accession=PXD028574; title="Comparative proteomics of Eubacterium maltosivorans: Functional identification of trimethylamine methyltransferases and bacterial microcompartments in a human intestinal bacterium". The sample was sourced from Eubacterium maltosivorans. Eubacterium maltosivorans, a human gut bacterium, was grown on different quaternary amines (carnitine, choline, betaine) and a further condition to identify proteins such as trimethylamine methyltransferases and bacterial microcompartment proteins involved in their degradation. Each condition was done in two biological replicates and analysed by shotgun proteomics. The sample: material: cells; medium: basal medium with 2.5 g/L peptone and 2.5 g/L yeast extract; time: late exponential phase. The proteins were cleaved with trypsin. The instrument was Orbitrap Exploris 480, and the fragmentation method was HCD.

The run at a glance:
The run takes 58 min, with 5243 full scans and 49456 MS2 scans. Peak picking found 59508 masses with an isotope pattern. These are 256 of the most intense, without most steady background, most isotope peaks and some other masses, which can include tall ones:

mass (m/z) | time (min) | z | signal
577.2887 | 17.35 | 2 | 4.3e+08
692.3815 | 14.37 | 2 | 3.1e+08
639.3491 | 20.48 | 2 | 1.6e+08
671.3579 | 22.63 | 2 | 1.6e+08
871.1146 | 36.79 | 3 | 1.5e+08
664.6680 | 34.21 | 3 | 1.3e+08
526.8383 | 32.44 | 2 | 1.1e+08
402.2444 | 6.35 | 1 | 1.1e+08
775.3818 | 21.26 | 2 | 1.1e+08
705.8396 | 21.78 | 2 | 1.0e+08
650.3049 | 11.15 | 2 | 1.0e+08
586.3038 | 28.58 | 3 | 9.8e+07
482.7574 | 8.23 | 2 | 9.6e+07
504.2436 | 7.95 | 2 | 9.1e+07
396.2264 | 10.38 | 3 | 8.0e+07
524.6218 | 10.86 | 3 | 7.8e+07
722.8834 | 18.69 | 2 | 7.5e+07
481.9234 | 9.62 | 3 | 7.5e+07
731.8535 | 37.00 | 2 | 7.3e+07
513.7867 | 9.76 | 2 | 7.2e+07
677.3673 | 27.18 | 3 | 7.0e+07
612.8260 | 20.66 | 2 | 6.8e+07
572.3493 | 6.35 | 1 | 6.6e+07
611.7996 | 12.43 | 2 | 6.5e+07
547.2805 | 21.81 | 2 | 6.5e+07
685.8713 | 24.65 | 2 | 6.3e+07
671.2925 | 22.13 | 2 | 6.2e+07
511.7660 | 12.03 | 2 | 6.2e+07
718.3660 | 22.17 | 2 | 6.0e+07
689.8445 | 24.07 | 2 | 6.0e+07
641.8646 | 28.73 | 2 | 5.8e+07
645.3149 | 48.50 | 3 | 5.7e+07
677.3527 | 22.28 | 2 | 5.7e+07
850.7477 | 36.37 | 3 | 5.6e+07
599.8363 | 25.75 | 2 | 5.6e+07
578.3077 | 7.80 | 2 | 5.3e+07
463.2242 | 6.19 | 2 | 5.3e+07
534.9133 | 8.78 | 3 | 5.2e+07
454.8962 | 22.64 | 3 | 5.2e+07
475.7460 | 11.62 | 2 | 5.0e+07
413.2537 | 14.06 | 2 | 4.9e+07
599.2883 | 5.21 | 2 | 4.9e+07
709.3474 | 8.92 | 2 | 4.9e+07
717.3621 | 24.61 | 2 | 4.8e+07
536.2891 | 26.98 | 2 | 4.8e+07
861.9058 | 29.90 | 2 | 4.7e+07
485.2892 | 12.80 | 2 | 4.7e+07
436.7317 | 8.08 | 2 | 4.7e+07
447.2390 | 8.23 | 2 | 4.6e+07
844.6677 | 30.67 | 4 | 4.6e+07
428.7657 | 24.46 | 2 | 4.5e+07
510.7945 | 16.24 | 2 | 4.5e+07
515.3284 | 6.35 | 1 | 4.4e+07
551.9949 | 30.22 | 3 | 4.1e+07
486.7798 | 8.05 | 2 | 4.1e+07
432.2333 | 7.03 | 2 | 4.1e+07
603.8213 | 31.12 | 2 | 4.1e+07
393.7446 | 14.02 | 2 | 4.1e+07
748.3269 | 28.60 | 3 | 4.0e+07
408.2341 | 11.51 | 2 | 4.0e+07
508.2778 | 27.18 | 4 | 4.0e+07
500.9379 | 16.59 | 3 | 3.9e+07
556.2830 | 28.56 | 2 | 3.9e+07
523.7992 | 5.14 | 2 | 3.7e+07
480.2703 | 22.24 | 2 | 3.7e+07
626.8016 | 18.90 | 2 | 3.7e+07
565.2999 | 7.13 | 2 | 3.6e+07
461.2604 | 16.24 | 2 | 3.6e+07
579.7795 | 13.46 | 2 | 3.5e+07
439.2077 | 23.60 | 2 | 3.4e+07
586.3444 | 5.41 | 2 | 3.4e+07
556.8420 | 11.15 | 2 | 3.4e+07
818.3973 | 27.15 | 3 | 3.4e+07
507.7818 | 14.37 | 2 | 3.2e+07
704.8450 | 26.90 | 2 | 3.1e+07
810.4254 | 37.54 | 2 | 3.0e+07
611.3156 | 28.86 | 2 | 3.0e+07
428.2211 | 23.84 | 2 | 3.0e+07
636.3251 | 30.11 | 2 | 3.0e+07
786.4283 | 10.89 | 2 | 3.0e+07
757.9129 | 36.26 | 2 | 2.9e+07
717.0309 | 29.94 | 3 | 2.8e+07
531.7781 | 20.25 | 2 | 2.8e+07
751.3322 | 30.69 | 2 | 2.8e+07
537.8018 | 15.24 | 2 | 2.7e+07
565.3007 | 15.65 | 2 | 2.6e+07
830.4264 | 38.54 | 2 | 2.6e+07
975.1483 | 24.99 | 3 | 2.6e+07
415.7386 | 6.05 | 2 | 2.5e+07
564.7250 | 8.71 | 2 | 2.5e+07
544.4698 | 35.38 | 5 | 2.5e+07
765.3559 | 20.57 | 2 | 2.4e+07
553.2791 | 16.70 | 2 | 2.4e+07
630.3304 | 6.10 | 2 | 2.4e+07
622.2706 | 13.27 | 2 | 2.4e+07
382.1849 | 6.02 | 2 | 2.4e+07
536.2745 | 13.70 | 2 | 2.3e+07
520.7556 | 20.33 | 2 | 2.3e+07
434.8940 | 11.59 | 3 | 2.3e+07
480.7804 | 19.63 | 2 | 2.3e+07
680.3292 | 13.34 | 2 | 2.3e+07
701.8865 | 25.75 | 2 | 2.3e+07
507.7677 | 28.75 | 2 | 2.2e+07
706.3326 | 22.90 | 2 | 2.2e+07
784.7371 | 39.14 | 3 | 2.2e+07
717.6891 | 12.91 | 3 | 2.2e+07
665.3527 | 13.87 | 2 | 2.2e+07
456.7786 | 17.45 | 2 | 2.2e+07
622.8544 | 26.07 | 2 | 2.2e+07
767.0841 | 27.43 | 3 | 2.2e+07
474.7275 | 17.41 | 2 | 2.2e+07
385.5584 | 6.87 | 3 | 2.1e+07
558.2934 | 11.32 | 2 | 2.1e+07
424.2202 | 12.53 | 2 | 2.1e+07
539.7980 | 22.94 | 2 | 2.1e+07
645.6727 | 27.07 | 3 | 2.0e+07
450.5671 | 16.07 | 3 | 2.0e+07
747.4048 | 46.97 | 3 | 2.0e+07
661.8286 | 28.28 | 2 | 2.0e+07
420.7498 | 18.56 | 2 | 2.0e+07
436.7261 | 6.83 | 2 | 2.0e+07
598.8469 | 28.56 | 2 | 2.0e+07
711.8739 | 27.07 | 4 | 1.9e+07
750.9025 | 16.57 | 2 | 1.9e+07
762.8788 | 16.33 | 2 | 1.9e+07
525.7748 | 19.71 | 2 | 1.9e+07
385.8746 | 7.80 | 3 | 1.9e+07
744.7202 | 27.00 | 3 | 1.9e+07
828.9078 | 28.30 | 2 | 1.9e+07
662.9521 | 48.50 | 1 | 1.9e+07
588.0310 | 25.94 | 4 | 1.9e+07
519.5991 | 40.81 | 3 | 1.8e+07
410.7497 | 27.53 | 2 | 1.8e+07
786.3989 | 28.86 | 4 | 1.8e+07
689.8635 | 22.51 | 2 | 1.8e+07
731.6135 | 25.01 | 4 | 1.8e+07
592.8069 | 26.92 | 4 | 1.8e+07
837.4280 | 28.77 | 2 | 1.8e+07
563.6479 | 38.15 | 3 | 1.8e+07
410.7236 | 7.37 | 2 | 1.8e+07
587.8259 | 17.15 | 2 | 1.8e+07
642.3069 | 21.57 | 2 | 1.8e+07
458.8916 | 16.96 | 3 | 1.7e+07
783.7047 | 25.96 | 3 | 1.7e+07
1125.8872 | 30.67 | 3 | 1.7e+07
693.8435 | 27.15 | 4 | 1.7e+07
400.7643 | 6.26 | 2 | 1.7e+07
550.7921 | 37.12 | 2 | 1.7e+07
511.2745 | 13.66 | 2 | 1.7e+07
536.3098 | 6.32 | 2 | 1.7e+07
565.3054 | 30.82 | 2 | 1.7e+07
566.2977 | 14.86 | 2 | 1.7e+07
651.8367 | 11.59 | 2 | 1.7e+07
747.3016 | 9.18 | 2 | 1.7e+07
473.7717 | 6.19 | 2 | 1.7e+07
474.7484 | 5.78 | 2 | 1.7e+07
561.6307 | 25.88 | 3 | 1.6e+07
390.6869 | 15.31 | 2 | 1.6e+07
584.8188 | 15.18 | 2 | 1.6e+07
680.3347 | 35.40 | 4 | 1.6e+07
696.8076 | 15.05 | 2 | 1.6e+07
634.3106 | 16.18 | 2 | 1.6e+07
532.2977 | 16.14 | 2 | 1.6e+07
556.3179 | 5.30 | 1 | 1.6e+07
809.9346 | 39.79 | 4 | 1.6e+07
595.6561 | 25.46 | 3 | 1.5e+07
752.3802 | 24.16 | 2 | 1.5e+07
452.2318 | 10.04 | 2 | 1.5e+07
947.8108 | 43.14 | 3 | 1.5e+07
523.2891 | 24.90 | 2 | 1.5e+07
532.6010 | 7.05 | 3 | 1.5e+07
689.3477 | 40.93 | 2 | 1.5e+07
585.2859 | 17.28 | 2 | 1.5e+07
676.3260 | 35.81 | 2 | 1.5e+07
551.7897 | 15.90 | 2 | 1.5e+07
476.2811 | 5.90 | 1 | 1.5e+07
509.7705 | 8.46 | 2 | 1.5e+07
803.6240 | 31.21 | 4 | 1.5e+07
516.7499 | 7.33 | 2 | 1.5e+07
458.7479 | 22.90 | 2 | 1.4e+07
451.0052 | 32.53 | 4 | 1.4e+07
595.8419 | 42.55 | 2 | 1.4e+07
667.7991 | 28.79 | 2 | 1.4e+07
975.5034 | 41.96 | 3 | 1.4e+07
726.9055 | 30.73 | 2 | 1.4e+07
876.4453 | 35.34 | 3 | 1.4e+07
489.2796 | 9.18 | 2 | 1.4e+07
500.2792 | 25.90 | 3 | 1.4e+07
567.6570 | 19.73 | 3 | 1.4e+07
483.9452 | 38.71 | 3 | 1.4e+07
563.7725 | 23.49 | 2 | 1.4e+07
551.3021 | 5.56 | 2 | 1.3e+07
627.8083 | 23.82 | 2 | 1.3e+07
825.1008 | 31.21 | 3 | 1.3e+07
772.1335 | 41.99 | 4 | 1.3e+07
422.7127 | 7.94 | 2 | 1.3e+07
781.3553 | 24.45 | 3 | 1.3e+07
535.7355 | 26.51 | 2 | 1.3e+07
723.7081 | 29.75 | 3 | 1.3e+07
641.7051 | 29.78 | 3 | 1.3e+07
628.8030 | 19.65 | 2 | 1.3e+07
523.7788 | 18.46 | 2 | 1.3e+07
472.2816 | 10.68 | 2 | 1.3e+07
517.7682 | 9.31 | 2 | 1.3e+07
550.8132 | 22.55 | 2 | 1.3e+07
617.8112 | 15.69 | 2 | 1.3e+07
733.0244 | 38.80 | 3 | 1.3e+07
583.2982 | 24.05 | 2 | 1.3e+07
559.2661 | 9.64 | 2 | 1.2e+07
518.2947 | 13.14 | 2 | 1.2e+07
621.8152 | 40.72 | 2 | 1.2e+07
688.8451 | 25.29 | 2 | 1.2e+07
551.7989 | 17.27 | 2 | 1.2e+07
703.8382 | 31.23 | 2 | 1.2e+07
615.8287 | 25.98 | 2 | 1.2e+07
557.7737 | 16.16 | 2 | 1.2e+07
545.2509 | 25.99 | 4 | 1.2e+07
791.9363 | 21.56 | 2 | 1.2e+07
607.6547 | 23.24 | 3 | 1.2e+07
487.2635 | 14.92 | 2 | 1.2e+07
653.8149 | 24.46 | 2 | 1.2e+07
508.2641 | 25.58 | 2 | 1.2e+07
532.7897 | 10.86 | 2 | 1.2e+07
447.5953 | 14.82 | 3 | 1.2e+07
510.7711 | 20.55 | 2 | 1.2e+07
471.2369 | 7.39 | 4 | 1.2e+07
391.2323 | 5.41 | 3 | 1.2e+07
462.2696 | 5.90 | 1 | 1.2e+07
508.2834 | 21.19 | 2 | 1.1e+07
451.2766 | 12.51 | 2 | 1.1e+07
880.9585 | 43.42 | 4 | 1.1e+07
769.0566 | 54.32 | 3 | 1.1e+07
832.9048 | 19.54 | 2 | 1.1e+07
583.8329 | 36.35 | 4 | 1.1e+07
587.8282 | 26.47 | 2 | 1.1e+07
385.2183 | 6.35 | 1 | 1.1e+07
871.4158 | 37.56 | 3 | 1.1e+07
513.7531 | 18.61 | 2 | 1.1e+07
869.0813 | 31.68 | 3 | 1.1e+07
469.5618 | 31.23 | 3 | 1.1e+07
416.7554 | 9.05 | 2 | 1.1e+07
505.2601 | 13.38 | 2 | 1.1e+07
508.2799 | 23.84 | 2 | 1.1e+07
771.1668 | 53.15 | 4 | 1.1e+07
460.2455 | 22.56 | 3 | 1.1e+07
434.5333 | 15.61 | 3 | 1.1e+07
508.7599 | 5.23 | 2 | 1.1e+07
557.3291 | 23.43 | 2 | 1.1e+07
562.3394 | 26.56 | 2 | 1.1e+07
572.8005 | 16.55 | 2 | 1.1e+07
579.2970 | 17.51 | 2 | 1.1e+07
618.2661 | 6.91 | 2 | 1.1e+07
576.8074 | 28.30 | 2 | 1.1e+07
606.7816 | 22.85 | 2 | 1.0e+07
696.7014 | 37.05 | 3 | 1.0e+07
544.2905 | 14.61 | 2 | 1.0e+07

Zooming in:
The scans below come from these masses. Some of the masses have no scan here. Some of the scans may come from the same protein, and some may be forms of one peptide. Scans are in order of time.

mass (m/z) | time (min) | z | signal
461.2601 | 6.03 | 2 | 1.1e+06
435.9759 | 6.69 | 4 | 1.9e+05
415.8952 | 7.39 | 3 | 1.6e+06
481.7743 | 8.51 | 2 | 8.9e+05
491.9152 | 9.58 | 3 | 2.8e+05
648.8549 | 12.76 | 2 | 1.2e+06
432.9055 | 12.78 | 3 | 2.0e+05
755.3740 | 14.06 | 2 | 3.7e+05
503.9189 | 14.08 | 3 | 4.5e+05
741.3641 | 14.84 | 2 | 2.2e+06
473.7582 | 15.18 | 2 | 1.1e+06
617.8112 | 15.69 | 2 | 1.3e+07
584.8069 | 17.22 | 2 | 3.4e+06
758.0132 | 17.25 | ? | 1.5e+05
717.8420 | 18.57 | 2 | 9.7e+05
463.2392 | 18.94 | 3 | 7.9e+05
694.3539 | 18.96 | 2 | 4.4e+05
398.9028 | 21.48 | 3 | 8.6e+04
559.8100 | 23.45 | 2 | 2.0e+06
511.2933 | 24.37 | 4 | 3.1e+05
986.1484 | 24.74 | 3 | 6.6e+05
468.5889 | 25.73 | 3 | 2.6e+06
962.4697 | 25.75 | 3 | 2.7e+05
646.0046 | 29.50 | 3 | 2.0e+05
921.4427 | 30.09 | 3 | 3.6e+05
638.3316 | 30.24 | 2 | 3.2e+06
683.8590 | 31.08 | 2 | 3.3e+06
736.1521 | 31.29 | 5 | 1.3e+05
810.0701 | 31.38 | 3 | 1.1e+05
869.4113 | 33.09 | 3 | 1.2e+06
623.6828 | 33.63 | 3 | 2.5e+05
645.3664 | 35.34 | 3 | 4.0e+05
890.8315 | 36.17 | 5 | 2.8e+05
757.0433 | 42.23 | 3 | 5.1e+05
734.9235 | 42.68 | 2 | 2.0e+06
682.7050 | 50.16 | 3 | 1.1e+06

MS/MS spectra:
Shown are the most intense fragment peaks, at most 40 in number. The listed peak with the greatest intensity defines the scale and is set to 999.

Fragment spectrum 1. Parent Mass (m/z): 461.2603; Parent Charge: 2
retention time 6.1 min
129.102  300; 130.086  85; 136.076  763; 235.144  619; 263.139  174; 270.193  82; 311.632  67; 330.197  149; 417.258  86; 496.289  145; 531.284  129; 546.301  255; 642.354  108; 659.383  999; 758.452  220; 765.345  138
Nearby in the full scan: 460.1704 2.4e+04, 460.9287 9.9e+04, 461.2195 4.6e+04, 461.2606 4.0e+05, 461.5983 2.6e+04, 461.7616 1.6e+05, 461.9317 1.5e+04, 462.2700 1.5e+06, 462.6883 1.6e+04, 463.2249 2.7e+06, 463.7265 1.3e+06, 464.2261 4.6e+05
Best hit: YVLENRK (confidence 0.99)
Protein: 4Fe-4S dicluster domain-containing protein (CPZ25_006590, A0A4P9C6H4)
Annotation:
659.383	y(5)
136.076	immonium Y
235.144	a(2)
129.102	y(1)-H2O
546.301	y(4)
758.452	y(6)
263.139	b(2)
330.197	y(5)^2+
642.354	y(5)-NH3
417.258	y(3)
130.086	y(1)-NH3

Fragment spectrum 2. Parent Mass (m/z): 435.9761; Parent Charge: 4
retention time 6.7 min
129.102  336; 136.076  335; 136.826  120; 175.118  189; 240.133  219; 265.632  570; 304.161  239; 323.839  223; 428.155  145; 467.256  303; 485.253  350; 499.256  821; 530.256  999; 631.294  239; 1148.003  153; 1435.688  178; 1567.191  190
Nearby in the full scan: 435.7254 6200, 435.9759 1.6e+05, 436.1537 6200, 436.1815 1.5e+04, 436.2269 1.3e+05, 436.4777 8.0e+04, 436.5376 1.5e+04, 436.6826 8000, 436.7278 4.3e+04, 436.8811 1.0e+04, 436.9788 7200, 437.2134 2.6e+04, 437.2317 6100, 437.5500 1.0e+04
Best hit: YKRPPM[+15.9949]AHLTPEER (confidence 0.90)
Protein: 4Fe-4S dicluster domain-containing protein (CPZ25_006590, A0A4P9C6H4)
Annotation:
530.256	y(4)
499.256	b(8)^2+
265.632	y(4)^2+
136.076	immonium Y
304.161	y(2)
175.118	y(1)

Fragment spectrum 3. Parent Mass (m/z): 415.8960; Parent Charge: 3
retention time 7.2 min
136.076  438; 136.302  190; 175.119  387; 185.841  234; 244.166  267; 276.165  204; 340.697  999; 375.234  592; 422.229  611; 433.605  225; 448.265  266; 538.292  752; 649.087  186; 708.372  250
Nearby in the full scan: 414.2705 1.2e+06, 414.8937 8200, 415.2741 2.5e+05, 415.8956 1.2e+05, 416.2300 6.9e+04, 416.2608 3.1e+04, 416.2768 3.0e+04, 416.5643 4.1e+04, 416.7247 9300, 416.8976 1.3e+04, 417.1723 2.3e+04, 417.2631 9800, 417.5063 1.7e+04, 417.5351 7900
Best hit: YRKPYYVTR (confidence 0.99)
Protein: 4Fe-4S dicluster domain-containing protein (CPZ25_006590, A0A4P9C6H4)
Annotation:
538.292	y(4)
375.234	y(3)
136.076	immonium Y
175.119	y(1)
448.265	b(3)
708.372	b(5)
276.165	y(2)

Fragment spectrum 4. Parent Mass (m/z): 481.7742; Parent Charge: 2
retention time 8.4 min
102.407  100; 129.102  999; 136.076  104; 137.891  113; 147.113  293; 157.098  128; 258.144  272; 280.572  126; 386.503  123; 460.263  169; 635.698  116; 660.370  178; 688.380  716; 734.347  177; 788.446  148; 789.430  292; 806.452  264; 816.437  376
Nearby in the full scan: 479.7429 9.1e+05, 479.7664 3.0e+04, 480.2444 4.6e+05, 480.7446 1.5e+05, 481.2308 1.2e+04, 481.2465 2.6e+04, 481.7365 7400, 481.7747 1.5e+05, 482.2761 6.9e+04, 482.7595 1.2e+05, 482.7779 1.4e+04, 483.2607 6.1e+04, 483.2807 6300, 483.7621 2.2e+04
Best hit: GVFRVEQK (confidence 0.70); else none of these (confidence 0.30)
Protein: 4Fe-4S dicluster domain-containing protein (CPZ25_006590, A0A4P9C6H4), if the peptide is right
Annotation:
129.102	a(2)
688.380	b(6)
816.437	b(7)
147.113	y(1)
789.430	y(6)-NH3
258.144	y(2)-NH3
806.452	y(6)
460.263	b(4)
788.446	y(6)-H2O
157.098	b(2)

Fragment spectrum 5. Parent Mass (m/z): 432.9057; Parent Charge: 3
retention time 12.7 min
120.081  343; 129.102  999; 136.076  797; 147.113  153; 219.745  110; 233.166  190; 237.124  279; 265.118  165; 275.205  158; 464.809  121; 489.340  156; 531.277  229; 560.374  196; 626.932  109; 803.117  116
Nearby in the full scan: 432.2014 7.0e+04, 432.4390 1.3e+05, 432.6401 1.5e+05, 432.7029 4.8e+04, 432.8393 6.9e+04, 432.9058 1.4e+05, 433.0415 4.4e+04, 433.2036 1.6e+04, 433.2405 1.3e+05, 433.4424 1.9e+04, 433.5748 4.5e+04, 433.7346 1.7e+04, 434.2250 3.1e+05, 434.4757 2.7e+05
Best hit: YTTEEIATIKK (confidence 0.99)
Protein: 4Fe-4S dicluster domain-containing protein (CPZ25_006590, A0A4P9C6H4)
Annotation:
129.102	y(1)-H2O
136.076	immonium Y
237.124	a(2)
560.374	y(5)
265.118	b(2)
275.205	y(2)
489.340	y(4)
147.113	y(1)

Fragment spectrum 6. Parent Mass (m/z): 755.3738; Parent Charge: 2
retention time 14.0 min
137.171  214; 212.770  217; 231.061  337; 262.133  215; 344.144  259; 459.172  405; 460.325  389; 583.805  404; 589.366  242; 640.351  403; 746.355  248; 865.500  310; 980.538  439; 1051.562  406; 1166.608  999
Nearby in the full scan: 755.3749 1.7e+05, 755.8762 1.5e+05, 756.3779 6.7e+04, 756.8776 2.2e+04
Best hit: DDIDADYLEGKKK (confidence 0.99)
Protein: 4Fe-4S dicluster domain-containing protein (CPZ25_006590, A0A4P9C6H4)
Annotation:
1166.608	y(10)
980.538	y(8)
459.172	b(4)
583.805	y(10)^2+
640.351	y(11)^2+
460.325	y(4)
231.061	b(2)
344.144	b(3)
589.366	y(5)

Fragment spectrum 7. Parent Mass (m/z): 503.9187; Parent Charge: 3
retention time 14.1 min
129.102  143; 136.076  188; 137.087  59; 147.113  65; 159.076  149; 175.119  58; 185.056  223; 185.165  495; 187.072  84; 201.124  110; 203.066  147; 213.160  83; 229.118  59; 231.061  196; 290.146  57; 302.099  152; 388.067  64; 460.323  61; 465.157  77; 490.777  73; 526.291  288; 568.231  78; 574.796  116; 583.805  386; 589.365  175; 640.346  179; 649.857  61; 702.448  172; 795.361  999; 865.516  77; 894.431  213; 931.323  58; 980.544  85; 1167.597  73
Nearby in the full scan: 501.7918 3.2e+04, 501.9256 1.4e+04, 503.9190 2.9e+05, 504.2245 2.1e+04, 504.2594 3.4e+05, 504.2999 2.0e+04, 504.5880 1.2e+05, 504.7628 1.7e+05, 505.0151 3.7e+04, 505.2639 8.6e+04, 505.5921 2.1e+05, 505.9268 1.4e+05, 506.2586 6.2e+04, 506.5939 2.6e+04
Same neutral mass as scan 6, at another charge and at about the same time. The peaks in common include that scan's b(2), y(4), y(5), y(8), y(10)^2+ and y(11)^2+.
Best hit: DDIDADYLEGKKK (confidence 0.99)
Protein: 4Fe-4S dicluster domain-containing protein (CPZ25_006590, A0A4P9C6H4)
Annotation:
583.805	y(10)^2+
526.291	y(9)^2+
231.061	b(2)
136.076	immonium Y
640.346	y(11)^2+
589.365	y(5)
702.448	y(6)
302.099	DAD internal
159.076	DA-CO internal
203.066	a(2)
129.102	y(1)-H2O
574.796	y(10)-H2O^2+
201.124	DI-CO internal
980.544	y(8)
187.072	DA internal
465.157	DADY internal
865.516	y(7)
490.777	y(8)^2+
147.113	y(1)
460.323	y(4)
229.118	DI internal

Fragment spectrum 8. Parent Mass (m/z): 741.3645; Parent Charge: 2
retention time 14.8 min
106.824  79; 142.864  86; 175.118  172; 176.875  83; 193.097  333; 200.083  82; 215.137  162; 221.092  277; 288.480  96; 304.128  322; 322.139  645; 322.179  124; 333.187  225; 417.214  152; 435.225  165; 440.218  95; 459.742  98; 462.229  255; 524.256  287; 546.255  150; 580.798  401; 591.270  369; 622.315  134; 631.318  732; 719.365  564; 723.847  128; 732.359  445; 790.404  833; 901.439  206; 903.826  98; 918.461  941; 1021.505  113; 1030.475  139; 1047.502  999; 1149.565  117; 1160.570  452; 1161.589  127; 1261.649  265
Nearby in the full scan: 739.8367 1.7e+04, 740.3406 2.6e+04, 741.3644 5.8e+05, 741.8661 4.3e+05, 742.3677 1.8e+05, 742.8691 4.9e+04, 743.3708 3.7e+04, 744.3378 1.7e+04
Best hit: GYTLEQAKEEASR (confidence 0.99)
Protein: 4Fe-4S dicluster domain-containing protein (CPZ25_006590, A0A4P9C6H4)
Annotation:
1047.502	y(9)
918.461	y(8)
790.404	y(7)
631.318	y(11)^2+
322.139	b(3)
719.365	y(6)
732.359	p-H2O^2+
580.798	y(10)^2+
591.270	y(5)
193.097	a(2)
304.128	b(3)-H2O
524.256	y(9)^2+
221.092	b(2)
1261.649	y(11)
462.229	y(4)
333.187	y(3)
901.439	y(8)-NH3
175.118	y(1)
435.225	b(4)
215.137	TL internal
417.214	b(4)-H2O
546.255	b(5)-H2O
1030.475	y(9)-NH3
622.315	y(11)-H2O^2+
459.742	y(8)^2+

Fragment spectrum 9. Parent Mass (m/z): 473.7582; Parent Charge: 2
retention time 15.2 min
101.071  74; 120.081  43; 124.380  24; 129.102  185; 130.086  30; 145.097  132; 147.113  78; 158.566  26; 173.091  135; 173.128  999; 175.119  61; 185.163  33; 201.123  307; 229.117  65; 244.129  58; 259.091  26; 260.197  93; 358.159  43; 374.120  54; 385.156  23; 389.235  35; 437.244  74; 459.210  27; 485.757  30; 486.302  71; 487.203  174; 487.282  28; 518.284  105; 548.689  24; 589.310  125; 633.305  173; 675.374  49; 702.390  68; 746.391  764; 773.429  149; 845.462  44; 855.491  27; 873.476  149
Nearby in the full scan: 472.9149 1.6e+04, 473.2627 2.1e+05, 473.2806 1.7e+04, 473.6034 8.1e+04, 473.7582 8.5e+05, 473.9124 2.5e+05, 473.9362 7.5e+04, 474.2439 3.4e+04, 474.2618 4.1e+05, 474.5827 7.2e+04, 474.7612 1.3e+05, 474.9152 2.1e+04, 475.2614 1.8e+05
Best hit: TVLDEEIK (confidence 0.99)
Protein: 4Fe-4S dicluster domain-containing protein (CPZ25_006590, A0A4P9C6H4)
Annotation:
173.128	a(2)
746.391	y(6)
201.123	b(2)
129.102	y(1)-H2O
487.203	LDEE internal
633.305	y(5)
518.284	y(4)
260.197	y(2)
147.113	y(1)
229.117	LD internal
374.120	DEE internal
845.462	y(7)
358.159	LDE internal
389.235	y(3)
130.086	y(1)-NH3
259.091	EE internal

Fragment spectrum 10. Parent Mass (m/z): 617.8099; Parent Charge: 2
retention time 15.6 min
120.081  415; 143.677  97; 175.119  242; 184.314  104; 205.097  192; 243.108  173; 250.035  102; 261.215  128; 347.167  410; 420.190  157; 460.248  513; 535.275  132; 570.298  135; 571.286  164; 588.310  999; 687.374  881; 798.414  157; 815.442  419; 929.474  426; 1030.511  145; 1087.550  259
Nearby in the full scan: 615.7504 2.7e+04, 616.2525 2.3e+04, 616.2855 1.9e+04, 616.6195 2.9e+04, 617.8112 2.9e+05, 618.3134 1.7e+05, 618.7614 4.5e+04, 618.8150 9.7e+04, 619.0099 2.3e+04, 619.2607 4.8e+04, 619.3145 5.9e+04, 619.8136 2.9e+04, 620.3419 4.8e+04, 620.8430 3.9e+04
Best hit: FGTNQVQLGDR (confidence 0.99)
Protein: 4Fe-4S dicluster domain-containing protein (CPZ25_006590, A0A4P9C6H4)
Annotation:
588.310	y(5)
687.374	y(6)
460.248	y(4)
929.474	y(8)
815.442	y(7)
120.081	immonium F
347.167	y(3)
1087.550	y(10)
175.119	y(1)
205.097	b(2)
243.108	NQ internal
571.286	y(5)-NH3
420.190	b(4)
798.414	y(7)-NH3
1030.511	y(9)
570.298	y(5)-H2O
535.275	y(10)-H2O^2+

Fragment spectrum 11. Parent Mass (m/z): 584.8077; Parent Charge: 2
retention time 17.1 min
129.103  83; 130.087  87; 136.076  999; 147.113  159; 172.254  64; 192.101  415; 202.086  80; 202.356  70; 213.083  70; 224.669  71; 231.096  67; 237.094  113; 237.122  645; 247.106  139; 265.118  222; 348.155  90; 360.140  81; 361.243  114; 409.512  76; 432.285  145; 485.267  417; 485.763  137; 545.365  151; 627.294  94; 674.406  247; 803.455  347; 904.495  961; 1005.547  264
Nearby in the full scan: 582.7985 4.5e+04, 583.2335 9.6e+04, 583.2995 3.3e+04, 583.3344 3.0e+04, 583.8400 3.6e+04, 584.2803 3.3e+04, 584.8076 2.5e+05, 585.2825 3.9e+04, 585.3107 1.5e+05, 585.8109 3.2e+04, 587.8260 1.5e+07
Compared with scan 5, this peptide measures about 128.09 Da lighter. Shared peaks include scan 5's b(2) and y(1). Shifted by that mass: scan 5's y(4) to 361.243 (y(3) here), y(5) to 432.285 (y(4) here).
Best hit: YTTEEIATIK (confidence 0.99)
Protein: 4Fe-4S dicluster domain-containing protein (CPZ25_006590, A0A4P9C6H4)
Annotation:
136.076	immonium Y
904.495	y(8)
237.122	a(2)
803.455	y(7)
1005.547	y(9)
674.406	y(6)
265.118	b(2)
147.113	y(1)
545.365	y(5)
432.285	y(4)
247.106	b(2)-H2O
361.243	y(3)
348.155	b(3)-H2O
130.087	y(1)-NH3
129.103	y(1)-H2O
360.140	TEE internal
231.096	TE internal

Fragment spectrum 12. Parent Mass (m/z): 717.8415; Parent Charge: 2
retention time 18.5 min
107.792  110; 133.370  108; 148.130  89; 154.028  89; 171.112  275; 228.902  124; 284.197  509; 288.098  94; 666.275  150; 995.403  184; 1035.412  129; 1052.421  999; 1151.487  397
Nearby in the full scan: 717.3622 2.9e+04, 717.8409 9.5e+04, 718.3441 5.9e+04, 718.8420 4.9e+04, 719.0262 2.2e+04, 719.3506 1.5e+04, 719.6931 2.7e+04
Best hit: VAIVGGGNTAMDACR (confidence 0.90)
Protein: 4Fe-4S dicluster domain-containing protein (CPZ25_006590, A0A4P9C6H4)
Annotation:
1052.421	y(11)
284.197	b(3)
1151.487	y(12)
171.112	b(2)
995.403	y(10)
666.275	y(6)

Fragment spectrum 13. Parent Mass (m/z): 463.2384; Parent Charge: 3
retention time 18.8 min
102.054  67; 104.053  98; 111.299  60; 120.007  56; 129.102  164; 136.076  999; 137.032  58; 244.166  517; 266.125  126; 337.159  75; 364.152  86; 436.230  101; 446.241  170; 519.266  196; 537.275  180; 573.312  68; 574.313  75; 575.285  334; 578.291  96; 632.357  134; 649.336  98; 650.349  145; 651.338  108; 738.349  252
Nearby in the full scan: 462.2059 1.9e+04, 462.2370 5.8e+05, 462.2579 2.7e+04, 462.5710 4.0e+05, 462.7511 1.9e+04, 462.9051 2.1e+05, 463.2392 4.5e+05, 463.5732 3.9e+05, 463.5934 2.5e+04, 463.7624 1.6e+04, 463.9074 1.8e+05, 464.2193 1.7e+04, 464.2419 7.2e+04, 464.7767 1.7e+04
Best hit: AGHAVTIYEAMPK (confidence 0.99)
Protein: 4Fe-4S dicluster domain-containing protein (CPZ25_006590, A0A4P9C6H4)
Annotation:
136.076	immonium Y
244.166	y(2)
575.285	y(5)
738.349	y(6)
519.266	b(6)-H2O
537.275	b(6)
446.241	y(4)
129.102	y(1)-H2O
632.357	b(7)-H2O
266.125	b(3)
436.230	b(5)
104.053	immonium M
364.152	YEA internal
337.159	b(4)
102.054	immonium E

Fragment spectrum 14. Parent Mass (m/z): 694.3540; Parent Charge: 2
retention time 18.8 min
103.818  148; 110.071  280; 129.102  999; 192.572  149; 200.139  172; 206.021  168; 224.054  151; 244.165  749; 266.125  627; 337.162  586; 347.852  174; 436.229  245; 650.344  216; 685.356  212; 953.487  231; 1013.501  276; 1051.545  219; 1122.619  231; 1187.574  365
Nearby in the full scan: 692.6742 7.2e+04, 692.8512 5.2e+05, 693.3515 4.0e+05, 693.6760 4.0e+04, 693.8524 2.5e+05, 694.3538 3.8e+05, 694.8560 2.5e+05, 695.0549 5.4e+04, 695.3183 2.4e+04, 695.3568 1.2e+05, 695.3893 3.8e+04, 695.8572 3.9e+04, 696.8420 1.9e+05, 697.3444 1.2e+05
The same neutral mass as scan 13, at another charge and at about the same time. Shared peaks include that scan's b(3), b(4), b(5) and y(2).
Best hit: AGHAVTIYEAMPK (confidence 0.90)
Protein: 4Fe-4S dicluster domain-containing protein (CPZ25_006590, A0A4P9C6H4)
Annotation:
129.102	y(1)-H2O
244.165	y(2)
266.125	b(3)
337.162	b(4)
110.071	immonium H
1013.501	b(10)
436.229	b(5)
1051.545	y(9)
685.356	p-H2O^2+

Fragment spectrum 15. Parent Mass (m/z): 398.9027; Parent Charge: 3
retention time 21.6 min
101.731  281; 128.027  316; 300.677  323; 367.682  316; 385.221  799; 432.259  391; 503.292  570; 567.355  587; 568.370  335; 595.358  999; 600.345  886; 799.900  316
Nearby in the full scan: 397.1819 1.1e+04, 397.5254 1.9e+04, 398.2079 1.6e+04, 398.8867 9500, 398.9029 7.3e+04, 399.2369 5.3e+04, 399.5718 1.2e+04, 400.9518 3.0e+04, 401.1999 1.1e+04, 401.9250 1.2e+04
Best hit: DRLPLPASIGR (confidence 0.90)
Protein: 4Fe-4S dicluster domain-containing protein (CPZ25_006590, A0A4P9C6H4)
Annotation:
595.358	b(5)
600.345	y(6)
385.221	b(3)
503.292	y(5)
432.259	y(4)
300.677	y(6)^2+

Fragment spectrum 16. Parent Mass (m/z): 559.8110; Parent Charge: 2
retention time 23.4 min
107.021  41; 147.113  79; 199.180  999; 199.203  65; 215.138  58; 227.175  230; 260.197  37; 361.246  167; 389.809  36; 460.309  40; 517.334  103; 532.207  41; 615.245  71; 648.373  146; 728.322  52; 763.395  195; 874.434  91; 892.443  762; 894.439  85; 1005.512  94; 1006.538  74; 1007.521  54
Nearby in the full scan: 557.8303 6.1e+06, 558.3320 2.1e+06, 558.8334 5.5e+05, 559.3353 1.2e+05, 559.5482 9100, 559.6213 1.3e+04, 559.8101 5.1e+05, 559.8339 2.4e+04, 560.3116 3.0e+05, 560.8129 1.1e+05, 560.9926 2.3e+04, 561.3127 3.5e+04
Best hit: LIEDMGVTIK (confidence 0.99)
Protein: 4Fe-4S dicluster domain-containing protein (CPZ25_006590, A0A4P9C6H4)
Annotation:
199.180	a(2)
892.443	y(8)
227.175	b(2)
763.395	y(7)
361.246	y(3)
648.373	y(6)
517.334	y(5)
874.434	y(8)-H2O
147.113	y(1)
215.138	TI internal
460.309	y(4)
260.197	y(2)

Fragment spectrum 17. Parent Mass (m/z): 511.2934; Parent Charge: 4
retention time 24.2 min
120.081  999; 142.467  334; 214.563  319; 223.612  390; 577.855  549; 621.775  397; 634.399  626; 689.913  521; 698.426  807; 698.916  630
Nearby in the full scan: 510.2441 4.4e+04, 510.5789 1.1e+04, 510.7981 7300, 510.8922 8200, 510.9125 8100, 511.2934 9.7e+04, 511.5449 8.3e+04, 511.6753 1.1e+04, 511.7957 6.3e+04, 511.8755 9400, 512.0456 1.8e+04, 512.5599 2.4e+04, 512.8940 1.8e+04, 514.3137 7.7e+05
Best hit: FGTNQVQLGDRLTKPLVR (confidence 0.60); else none of these (confidence 0.40)
Protein: 4Fe-4S dicluster domain-containing protein (CPZ25_006590, A0A4P9C6H4), if the peptide is right
Annotation:
120.081	immonium F
698.426	y(12)^2+
634.399	y(11)^2+
577.855	y(10)^2+
689.913	y(12)-NH3^2+

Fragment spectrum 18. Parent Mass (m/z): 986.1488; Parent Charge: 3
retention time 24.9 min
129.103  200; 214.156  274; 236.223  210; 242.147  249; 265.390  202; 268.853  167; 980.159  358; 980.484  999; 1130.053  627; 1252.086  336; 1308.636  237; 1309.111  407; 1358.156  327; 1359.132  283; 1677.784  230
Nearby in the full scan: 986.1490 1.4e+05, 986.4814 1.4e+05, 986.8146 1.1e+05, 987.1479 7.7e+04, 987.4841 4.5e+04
Best hit: QIVNNEPTNLGDRVAIVGGGNTAMDAC[+71.0371]R (confidence 0.30); else none of these (confidence 0.70)
Protein: 4Fe-4S dicluster domain-containing protein (CPZ25_006590, A0A4P9C6H4), if the peptide is right
Annotation:
980.484	p-NH3^3+
1130.053	y(22)^2+
980.159	p-H2O^3+
1358.156	y(26)^2+
214.156	a(2)
242.147	b(2)
1308.636	y(25)^2+

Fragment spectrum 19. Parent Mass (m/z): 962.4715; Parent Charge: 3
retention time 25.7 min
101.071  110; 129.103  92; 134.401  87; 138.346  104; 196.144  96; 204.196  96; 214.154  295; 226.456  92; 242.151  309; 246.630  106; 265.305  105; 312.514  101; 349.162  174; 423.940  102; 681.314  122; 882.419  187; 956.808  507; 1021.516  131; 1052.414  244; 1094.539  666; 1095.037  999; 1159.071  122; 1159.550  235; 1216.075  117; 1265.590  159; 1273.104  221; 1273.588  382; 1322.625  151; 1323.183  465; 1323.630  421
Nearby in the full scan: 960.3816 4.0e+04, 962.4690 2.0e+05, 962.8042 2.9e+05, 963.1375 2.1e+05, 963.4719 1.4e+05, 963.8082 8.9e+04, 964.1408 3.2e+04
Best hit: QIVNNEPTNLGDRVAIVGGGNTAMDACR (confidence 0.90)
Protein: 4Fe-4S dicluster domain-containing protein (CPZ25_006590, A0A4P9C6H4)
Annotation:
1095.037	y(22)^2+ isotope
1094.539	y(22)^2+
956.808	p-NH3^3+
242.151	b(2)
214.154	a(2)
1052.414	y(11)
1273.104	y(25)^2+
349.162	y(3)
1322.625	y(26)^2+
1159.071	y(23)^2+
681.314	b(6)-NH3
1216.075	y(24)^2+
101.071	a(1)

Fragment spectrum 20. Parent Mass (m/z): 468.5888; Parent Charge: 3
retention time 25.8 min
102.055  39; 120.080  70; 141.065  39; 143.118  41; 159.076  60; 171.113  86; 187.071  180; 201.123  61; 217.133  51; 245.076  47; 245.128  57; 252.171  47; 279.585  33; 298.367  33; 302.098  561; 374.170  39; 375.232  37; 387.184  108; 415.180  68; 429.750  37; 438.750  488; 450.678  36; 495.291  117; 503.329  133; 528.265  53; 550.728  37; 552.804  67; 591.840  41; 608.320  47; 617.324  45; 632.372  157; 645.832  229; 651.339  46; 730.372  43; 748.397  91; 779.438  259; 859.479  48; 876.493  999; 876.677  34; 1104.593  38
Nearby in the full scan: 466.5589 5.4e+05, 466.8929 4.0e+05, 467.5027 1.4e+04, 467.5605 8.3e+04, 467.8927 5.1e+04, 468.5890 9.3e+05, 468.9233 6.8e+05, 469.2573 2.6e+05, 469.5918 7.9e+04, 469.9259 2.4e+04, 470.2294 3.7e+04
Best hit: IGEDLPFESLRK (confidence 0.99)
Protein: 4Fe-4S dicluster domain-containing protein (CPZ25_006590, A0A4P9C6H4)
Annotation:
876.493	y(7)
302.098	GED internal
438.750	y(7)^2+
779.438	y(6)
645.832	y(11)^2+
187.071	GE internal
632.372	y(5)
503.329	y(4)
495.291	y(8)^2+
387.184	a(4)
171.113	b(2)
120.080	immonium F
415.180	b(4)
552.804	y(9)^2+
201.123	SL internal
159.076	GE-CO internal
245.128	PF internal
528.265	b(5)
217.133	PF-CO internal
859.479	y(7)-NH3
252.171	y(4)^2+
608.320	y(10)-H2O^2+
245.076	ED internal
617.324	y(10)^2+
143.118	a(2)
102.055	immonium E
374.170	PFE internal
1104.593	y(9)
429.750	y(7)-H2O^2+

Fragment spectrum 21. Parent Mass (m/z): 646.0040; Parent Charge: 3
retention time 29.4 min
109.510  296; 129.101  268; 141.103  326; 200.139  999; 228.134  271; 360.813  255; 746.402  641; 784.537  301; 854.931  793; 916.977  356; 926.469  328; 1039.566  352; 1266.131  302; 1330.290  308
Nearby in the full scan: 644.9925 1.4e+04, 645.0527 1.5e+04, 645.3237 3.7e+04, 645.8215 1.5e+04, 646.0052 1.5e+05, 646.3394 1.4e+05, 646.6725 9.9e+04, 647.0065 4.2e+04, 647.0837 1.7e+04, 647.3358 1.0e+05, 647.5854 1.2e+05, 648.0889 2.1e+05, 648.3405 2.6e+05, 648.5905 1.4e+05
Best hit: NLCNPIEIIKDENGHVK (confidence 0.90)
Protein: 4Fe-4S dicluster domain-containing protein (CPZ25_006590, A0A4P9C6H4)
Annotation:
200.139	a(2)
854.931	y(15)^2+
746.402	y(13)^2+
1039.566	y(9)
926.469	y(8)
228.134	b(2)
129.101	y(1)-H2O

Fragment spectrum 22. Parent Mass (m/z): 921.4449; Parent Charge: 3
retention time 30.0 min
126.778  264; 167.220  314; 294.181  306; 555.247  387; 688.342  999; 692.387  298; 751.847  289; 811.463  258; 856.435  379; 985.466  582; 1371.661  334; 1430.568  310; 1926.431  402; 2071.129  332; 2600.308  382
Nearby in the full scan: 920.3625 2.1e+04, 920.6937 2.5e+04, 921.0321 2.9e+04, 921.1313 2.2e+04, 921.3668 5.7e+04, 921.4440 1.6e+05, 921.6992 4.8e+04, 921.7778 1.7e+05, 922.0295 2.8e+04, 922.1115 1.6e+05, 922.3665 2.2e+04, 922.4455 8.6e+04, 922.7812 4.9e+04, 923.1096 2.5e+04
Best hit: RTVAEMPAEQEEIEEAQEEGVIFK (confidence 0.60); else none of these (confidence 0.40)
Protein: 4Fe-4S dicluster domain-containing protein (CPZ25_006590, A0A4P9C6H4), if the peptide is right
Annotation:
688.342	b(6)
985.466	b(9)
856.435	b(8)
294.181	y(2)
692.387	y(6)

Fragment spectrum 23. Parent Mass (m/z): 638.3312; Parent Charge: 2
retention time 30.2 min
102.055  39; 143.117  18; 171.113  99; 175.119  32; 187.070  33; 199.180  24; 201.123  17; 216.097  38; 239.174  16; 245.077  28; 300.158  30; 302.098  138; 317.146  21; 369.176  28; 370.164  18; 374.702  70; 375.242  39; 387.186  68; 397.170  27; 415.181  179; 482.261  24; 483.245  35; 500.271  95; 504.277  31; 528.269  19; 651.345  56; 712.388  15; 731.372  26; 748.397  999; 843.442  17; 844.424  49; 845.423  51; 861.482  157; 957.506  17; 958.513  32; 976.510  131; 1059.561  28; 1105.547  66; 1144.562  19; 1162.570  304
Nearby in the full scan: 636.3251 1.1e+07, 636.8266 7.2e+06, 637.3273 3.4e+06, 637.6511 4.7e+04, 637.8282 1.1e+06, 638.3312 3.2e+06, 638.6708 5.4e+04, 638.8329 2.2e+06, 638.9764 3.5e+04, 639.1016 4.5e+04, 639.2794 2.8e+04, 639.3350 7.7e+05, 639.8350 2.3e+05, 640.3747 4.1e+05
Against scan 20, this peptide measures about 128.10 Da lighter. The peaks in common include scan 20's b(2), b(4) and b(5). Moved by the same mass, divided by the ion's charge: that scan's y(5) to 504.277 (y(4) here), y(6) to 651.345 (y(5) here), y(7) to 748.397 (y(6) here), y(7)^2+ to 374.702 (y(6)^2+ here), y(9) to 976.510 (y(8) here).
Best hit: IGEDLPFESLR (confidence 0.99)
Protein: 4Fe-4S dicluster domain-containing protein (CPZ25_006590, A0A4P9C6H4)
Annotation:
748.397	y(6)
1162.570	y(10)
415.181	b(4)
861.482	y(7)
302.098	GED internal
976.510	y(8)
171.113	b(2)
500.271	a(5)
374.702	y(6)^2+
387.186	a(4)
1105.547	y(9)
651.345	y(5)
102.055	immonium E
187.070	GE internal
175.119	y(1)
504.277	y(4)
300.158	b(3)
245.077	ED internal
397.170	b(4)-H2O
731.372	y(6)-NH3
528.269	b(5)
1144.562	y(10)-H2O
143.117	a(2)
201.123	SL internal

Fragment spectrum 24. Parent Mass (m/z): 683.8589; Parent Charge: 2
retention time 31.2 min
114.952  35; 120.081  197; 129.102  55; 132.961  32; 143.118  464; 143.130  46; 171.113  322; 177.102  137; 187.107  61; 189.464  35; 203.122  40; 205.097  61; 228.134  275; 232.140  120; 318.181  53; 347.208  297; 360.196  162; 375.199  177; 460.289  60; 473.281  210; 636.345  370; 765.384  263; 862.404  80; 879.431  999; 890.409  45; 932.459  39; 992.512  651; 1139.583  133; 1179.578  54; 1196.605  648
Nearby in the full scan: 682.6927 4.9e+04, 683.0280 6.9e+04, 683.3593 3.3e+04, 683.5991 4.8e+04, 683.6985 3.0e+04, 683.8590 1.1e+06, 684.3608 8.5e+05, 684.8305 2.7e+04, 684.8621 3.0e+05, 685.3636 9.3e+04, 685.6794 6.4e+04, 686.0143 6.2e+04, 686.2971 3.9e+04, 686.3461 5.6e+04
Best hit: AVGFINEYLQGR (confidence 0.99)
Protein: 4Fe-4S dicluster domain-containing protein (CPZ25_006590, A0A4P9C6H4)
Annotation:
879.431	y(7)
992.512	y(8)
1196.605	y(10)
143.118	a(2)
636.345	y(5)
171.113	b(2)
347.208	a(4)
228.134	b(3)
765.384	y(6)
473.281	y(4)
120.081	immonium F
375.199	b(4)
360.196	y(3)
177.102	GF-CO internal
1139.583	y(9)
232.140	y(2)
862.404	y(7)-NH3
205.097	GF internal
1179.578	y(10)-NH3
318.181	GFI internal

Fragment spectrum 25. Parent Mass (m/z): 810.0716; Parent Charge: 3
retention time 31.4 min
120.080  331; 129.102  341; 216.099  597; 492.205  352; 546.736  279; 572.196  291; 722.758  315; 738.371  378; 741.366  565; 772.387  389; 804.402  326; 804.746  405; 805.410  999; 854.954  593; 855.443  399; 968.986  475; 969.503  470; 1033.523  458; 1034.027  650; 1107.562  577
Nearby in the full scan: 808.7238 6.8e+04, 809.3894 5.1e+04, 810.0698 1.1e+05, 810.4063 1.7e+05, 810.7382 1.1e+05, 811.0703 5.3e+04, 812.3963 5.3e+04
Best hit: NTFEEVVKGYTLEQAKEEASR (confidence 0.90)
Protein: 4Fe-4S dicluster domain-containing protein (CPZ25_006590, A0A4P9C6H4)
Annotation:
805.410	y(14)^2+
1034.027	y(18)^2+ isotope
216.099	b(2)
854.954	y(15)^2+
741.366	y(13)^2+
968.986	y(17)^2+
1033.523	y(18)^2+
772.387	y(7)-H2O
738.371	y(19)^3+
492.205	b(4)
120.080	immonium F
804.402	p-NH3^3+

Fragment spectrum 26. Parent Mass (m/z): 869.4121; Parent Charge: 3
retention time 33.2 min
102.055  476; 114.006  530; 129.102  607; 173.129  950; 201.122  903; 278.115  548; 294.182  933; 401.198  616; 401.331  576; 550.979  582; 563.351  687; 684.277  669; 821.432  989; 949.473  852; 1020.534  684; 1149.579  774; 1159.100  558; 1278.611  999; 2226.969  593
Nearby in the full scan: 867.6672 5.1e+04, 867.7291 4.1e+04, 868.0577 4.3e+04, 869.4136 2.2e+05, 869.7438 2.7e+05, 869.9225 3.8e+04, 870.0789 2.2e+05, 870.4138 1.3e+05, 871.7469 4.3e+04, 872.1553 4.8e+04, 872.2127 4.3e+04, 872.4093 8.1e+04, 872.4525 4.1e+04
Best hit: TVAEMPAEQEEIEEAQEEGVIFK (confidence 0.90)
Protein: 4Fe-4S dicluster domain-containing protein (CPZ25_006590, A0A4P9C6H4)
Annotation:
1278.611	y(11)
821.432	y(7)
173.129	a(2)
294.182	y(2)
201.122	b(2)
1149.579	y(10)
563.351	y(5)
1020.534	y(9)
684.277	PAEQEE internal
401.198	b(4)
129.102	y(1)-H2O
102.055	immonium E

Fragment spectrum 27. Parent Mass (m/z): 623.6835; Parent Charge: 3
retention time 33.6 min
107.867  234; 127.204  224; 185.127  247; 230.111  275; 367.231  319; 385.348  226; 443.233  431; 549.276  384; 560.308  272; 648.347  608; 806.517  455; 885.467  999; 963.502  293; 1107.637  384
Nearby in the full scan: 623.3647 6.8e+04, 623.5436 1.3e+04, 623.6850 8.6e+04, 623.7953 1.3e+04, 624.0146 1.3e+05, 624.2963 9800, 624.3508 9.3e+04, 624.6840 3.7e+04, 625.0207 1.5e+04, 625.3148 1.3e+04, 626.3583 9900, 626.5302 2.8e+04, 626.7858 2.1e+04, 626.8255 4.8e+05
Best hit: ALSLLGVTQTPEVLDNAK (confidence 0.60); else none of these (confidence 0.40)
Protein: 4Fe-4S dicluster domain-containing protein (CPZ25_006590, A0A4P9C6H4), if the peptide is right
Annotation:
885.467	y(8)
443.233	y(8)^2+
549.276	y(10)-NH3^2+
367.231	b(4)-H2O
230.111	TQ internal
560.308	y(5)
185.127	b(2)

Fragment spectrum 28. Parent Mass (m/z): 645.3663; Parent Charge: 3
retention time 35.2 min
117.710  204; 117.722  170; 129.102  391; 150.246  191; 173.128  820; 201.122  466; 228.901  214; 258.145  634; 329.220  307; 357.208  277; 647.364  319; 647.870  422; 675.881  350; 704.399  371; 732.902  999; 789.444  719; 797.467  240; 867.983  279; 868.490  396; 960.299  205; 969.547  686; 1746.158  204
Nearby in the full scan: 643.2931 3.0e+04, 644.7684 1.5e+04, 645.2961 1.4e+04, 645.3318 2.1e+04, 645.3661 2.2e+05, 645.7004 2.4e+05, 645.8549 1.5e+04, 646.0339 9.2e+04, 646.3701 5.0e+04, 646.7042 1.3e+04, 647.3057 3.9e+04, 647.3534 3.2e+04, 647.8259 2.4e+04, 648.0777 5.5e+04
Best hit: SIGVIGGGPGGLTAAYFLRK (confidence 0.99)
Protein: 4Fe-4S dicluster domain-containing protein (CPZ25_006590, A0A4P9C6H4)
Annotation:
732.902	y(15)^2+
173.128	a(2)
789.444	y(16)^2+
969.547	y(8)
258.145	b(3)
201.122	b(2)
647.870	y(12)^2+ isotope
868.490	y(7)
129.102	y(1)-H2O
704.399	y(14)^2+
675.881	y(13)^2+
647.364	y(12)^2+
329.220	a(4)
357.208	b(4)
797.467	y(6)

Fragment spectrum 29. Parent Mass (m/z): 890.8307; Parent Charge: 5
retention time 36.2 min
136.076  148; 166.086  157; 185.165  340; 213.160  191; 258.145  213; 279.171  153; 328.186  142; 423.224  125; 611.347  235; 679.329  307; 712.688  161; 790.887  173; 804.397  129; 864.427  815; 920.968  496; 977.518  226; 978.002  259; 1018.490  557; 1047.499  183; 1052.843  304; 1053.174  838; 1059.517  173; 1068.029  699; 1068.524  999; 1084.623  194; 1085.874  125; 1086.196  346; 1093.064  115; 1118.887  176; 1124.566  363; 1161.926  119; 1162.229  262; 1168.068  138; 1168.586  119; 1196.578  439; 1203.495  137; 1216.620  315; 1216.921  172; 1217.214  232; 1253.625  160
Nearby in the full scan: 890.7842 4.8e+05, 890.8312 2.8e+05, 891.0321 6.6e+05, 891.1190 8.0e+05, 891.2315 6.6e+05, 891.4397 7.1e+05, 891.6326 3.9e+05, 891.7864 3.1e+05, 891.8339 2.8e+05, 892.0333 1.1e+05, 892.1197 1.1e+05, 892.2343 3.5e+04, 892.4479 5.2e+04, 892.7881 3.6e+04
Best hit: LVDYANQYEVVPERFDGENEELIFEDDHPFIVRNPNK (confidence 0.90)
Protein: 4Fe-4S dicluster domain-containing protein (CPZ25_006590, A0A4P9C6H4)
Annotation:
1053.174	y(26)^3+ isotope
864.427	y(14)^2+
920.968	y(15)^2+
185.165	a(2)
1052.843	y(26)^3+
611.347	y(10)^2+
977.518	y(16)^2+
1084.623	y(9)
213.160	b(2)
1118.887	y(28)^3+
790.887	y(13)^2+
136.076	immonium Y
328.186	b(3)
804.397	b(7)
1085.874	y(27)^3+

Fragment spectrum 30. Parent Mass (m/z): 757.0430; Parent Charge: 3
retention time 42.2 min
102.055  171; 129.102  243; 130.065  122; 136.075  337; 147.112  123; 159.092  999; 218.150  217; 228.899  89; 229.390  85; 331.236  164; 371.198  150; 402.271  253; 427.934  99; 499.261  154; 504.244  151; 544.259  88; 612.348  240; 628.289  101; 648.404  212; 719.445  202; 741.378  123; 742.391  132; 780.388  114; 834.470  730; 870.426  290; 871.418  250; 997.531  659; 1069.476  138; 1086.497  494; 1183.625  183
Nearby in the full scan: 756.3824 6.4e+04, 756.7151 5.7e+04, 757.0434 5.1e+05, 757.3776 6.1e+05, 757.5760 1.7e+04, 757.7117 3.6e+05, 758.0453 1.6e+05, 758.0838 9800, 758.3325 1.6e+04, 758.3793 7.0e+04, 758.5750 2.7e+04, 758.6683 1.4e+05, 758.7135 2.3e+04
Best hit: NAKGQLEETDWYDAFVAIAK (confidence 0.99)
Protein: 4Fe-4S dicluster domain-containing protein (CPZ25_006590, A0A4P9C6H4)
Annotation:
159.092	immonium W
834.470	y(8)
997.531	y(9)
1086.497	b(10)
136.075	immonium Y
870.426	b(8)
402.271	y(4)
129.102	y(1)-H2O
612.348	b(6)
218.150	y(2)
648.404	y(6)
719.445	y(7)
1183.625	y(10)
102.055	immonium E
331.236	y(3)
499.261	b(5)
371.198	b(4)
1069.476	b(10)-NH3
741.378	b(7)
147.112	y(1)
628.289	b(11)-NH3^2+

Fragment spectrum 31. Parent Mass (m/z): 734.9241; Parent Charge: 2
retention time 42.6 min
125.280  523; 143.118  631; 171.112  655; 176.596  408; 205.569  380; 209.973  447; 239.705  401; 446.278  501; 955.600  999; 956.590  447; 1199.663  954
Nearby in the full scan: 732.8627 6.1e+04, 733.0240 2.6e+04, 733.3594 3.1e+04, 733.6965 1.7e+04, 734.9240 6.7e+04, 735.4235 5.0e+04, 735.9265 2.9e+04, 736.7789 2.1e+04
Best hit: GLVDEPVSILWLK (confidence 0.90)
Protein: 4Fe-4S dicluster domain-containing protein (CPZ25_006590, A0A4P9C6H4)
Annotation:
955.600	y(8)
1199.663	y(10)
171.112	b(2)
143.118	a(2)
446.278	y(3)

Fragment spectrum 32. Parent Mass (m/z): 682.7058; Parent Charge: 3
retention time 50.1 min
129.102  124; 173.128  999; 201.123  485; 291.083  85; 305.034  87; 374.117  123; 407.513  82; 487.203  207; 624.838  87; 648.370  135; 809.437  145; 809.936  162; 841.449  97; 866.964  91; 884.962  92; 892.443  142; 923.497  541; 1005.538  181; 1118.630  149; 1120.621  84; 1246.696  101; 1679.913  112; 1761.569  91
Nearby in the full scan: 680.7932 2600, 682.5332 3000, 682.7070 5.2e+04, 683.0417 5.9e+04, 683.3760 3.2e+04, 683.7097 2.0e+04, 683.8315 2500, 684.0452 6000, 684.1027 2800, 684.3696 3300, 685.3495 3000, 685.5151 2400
Best hit: TVLDEEIKLIEDMGVTIK (confidence 0.90)
Protein: 4Fe-4S dicluster domain-containing protein (CPZ25_006590, A0A4P9C6H4)
Annotation:
173.128	a(2)
923.497	y(16)^2+
201.123	b(2)
487.203	LDEE internal
1005.538	y(9)
809.936	y(14)^2+ isotope
1118.630	y(10)
809.437	y(14)^2+
892.443	y(8)
648.370	y(6)
129.102	y(1)-H2O
374.117	DEE internal
1246.696	y(11)
884.962	b(16)-H2O^2+
866.964	y(15)^2+

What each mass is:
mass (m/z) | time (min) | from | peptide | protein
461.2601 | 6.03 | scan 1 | YVLENRK | 4Fe-4S dicluster domain-containing protein (A0A4P9C6H4)
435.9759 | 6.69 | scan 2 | YKRPPM[+15.9949]AHLTPEER | 4Fe-4S dicluster domain-containing protein (A0A4P9C6H4)
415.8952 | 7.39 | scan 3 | YRKPYYVTR | 4Fe-4S dicluster domain-containing protein (A0A4P9C6H4)
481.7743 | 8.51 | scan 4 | GVFRVEQK (uncertain) | 4Fe-4S dicluster domain-containing protein (A0A4P9C6H4), if the peptide is right
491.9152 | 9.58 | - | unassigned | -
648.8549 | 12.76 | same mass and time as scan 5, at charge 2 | YTTEEIATIKK | 4Fe-4S dicluster domain-containing protein (A0A4P9C6H4)
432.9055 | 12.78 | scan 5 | YTTEEIATIKK | 4Fe-4S dicluster domain-containing protein (A0A4P9C6H4)
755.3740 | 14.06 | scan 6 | DDIDADYLEGKKK | 4Fe-4S dicluster domain-containing protein (A0A4P9C6H4)
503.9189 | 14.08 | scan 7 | DDIDADYLEGKKK | 4Fe-4S dicluster domain-containing protein (A0A4P9C6H4)
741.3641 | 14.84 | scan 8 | GYTLEQAKEEASR | 4Fe-4S dicluster domain-containing protein (A0A4P9C6H4)
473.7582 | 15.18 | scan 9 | TVLDEEIK | 4Fe-4S dicluster domain-containing protein (A0A4P9C6H4)
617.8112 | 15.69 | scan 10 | FGTNQVQLGDR | 4Fe-4S dicluster domain-containing protein (A0A4P9C6H4)
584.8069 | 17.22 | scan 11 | YTTEEIATIK | 4Fe-4S dicluster domain-containing protein (A0A4P9C6H4)
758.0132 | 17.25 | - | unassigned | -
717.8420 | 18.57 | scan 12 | VAIVGGGNTAMDACR | 4Fe-4S dicluster domain-containing protein (A0A4P9C6H4)
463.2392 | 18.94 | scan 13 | AGHAVTIYEAMPK | 4Fe-4S dicluster domain-containing protein (A0A4P9C6H4)
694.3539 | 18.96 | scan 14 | AGHAVTIYEAMPK | 4Fe-4S dicluster domain-containing protein (A0A4P9C6H4)
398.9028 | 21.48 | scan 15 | DRLPLPASIGR | 4Fe-4S dicluster domain-containing protein (A0A4P9C6H4)
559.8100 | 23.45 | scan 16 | LIEDMGVTIK | 4Fe-4S dicluster domain-containing protein (A0A4P9C6H4)
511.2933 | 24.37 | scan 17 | FGTNQVQLGDRLTKPLVR (uncertain) | 4Fe-4S dicluster domain-containing protein (A0A4P9C6H4), if the peptide is right
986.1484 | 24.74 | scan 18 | QIVNNEPTNLGDRVAIVGGGNTAMDAC[+71.0371]R (only a guess) | 4Fe-4S dicluster domain-containing protein (A0A4P9C6H4), if the peptide is right
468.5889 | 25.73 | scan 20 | IGEDLPFESLRK | 4Fe-4S dicluster domain-containing protein (A0A4P9C6H4)
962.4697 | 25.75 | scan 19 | QIVNNEPTNLGDRVAIVGGGNTAMDACR | 4Fe-4S dicluster domain-containing protein (A0A4P9C6H4)
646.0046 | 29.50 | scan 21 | NLCNPIEIIKDENGHVK | 4Fe-4S dicluster domain-containing protein (A0A4P9C6H4)
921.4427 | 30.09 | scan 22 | RTVAEMPAEQEEIEEAQEEGVIFK (uncertain) | 4Fe-4S dicluster domain-containing protein (A0A4P9C6H4), if the peptide is right
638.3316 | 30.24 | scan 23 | IGEDLPFESLR | 4Fe-4S dicluster domain-containing protein (A0A4P9C6H4)
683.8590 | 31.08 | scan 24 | AVGFINEYLQGR | 4Fe-4S dicluster domain-containing protein (A0A4P9C6H4)
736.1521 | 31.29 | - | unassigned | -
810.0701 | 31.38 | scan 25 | NTFEEVVKGYTLEQAKEEASR | 4Fe-4S dicluster domain-containing protein (A0A4P9C6H4)
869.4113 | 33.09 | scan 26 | TVAEMPAEQEEIEEAQEEGVIFK | 4Fe-4S dicluster domain-containing protein (A0A4P9C6H4)
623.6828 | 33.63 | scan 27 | ALSLLGVTQTPEVLDNAK (uncertain) | 4Fe-4S dicluster domain-containing protein (A0A4P9C6H4), if the peptide is right
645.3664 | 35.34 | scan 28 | SIGVIGGGPGGLTAAYFLRK | 4Fe-4S dicluster domain-containing protein (A0A4P9C6H4)
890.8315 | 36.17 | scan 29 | LVDYANQYEVVPERFDGENEELIFEDDHPFIVRNPNK | 4Fe-4S dicluster domain-containing protein (A0A4P9C6H4)
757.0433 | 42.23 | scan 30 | NAKGQLEETDWYDAFVAIAK | 4Fe-4S dicluster domain-containing protein (A0A4P9C6H4)
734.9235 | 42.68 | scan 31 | GLVDEPVSILWLK | 4Fe-4S dicluster domain-containing protein (A0A4P9C6H4)
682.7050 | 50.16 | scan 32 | TVLDEEIKLIEDMGVTIK | 4Fe-4S dicluster domain-containing protein (A0A4P9C6H4)

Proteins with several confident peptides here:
- Scans 1, 2, 3, 5, 6, 7, 8, 9, 10, 11, 12, 13, 14, 15, 16, 19, 20, 21, 23, 24, 25, 26, 28, 29, 30, 31 and 32: 25 peptides of 4Fe-4S dicluster domain-containing protein (CPZ25_006590, A0A4P9C6H4). These scans cover residues 135-145, 158-170, 194-226, 243-260, 265-276, 312-339, 356-395, 492-503, 507-542, 544-564, 578-614, 735-745, 753-772, 794-804 and 905-911 of its 1168 residues. Scans 4, 17, 18, 22 and 27 may belong here too.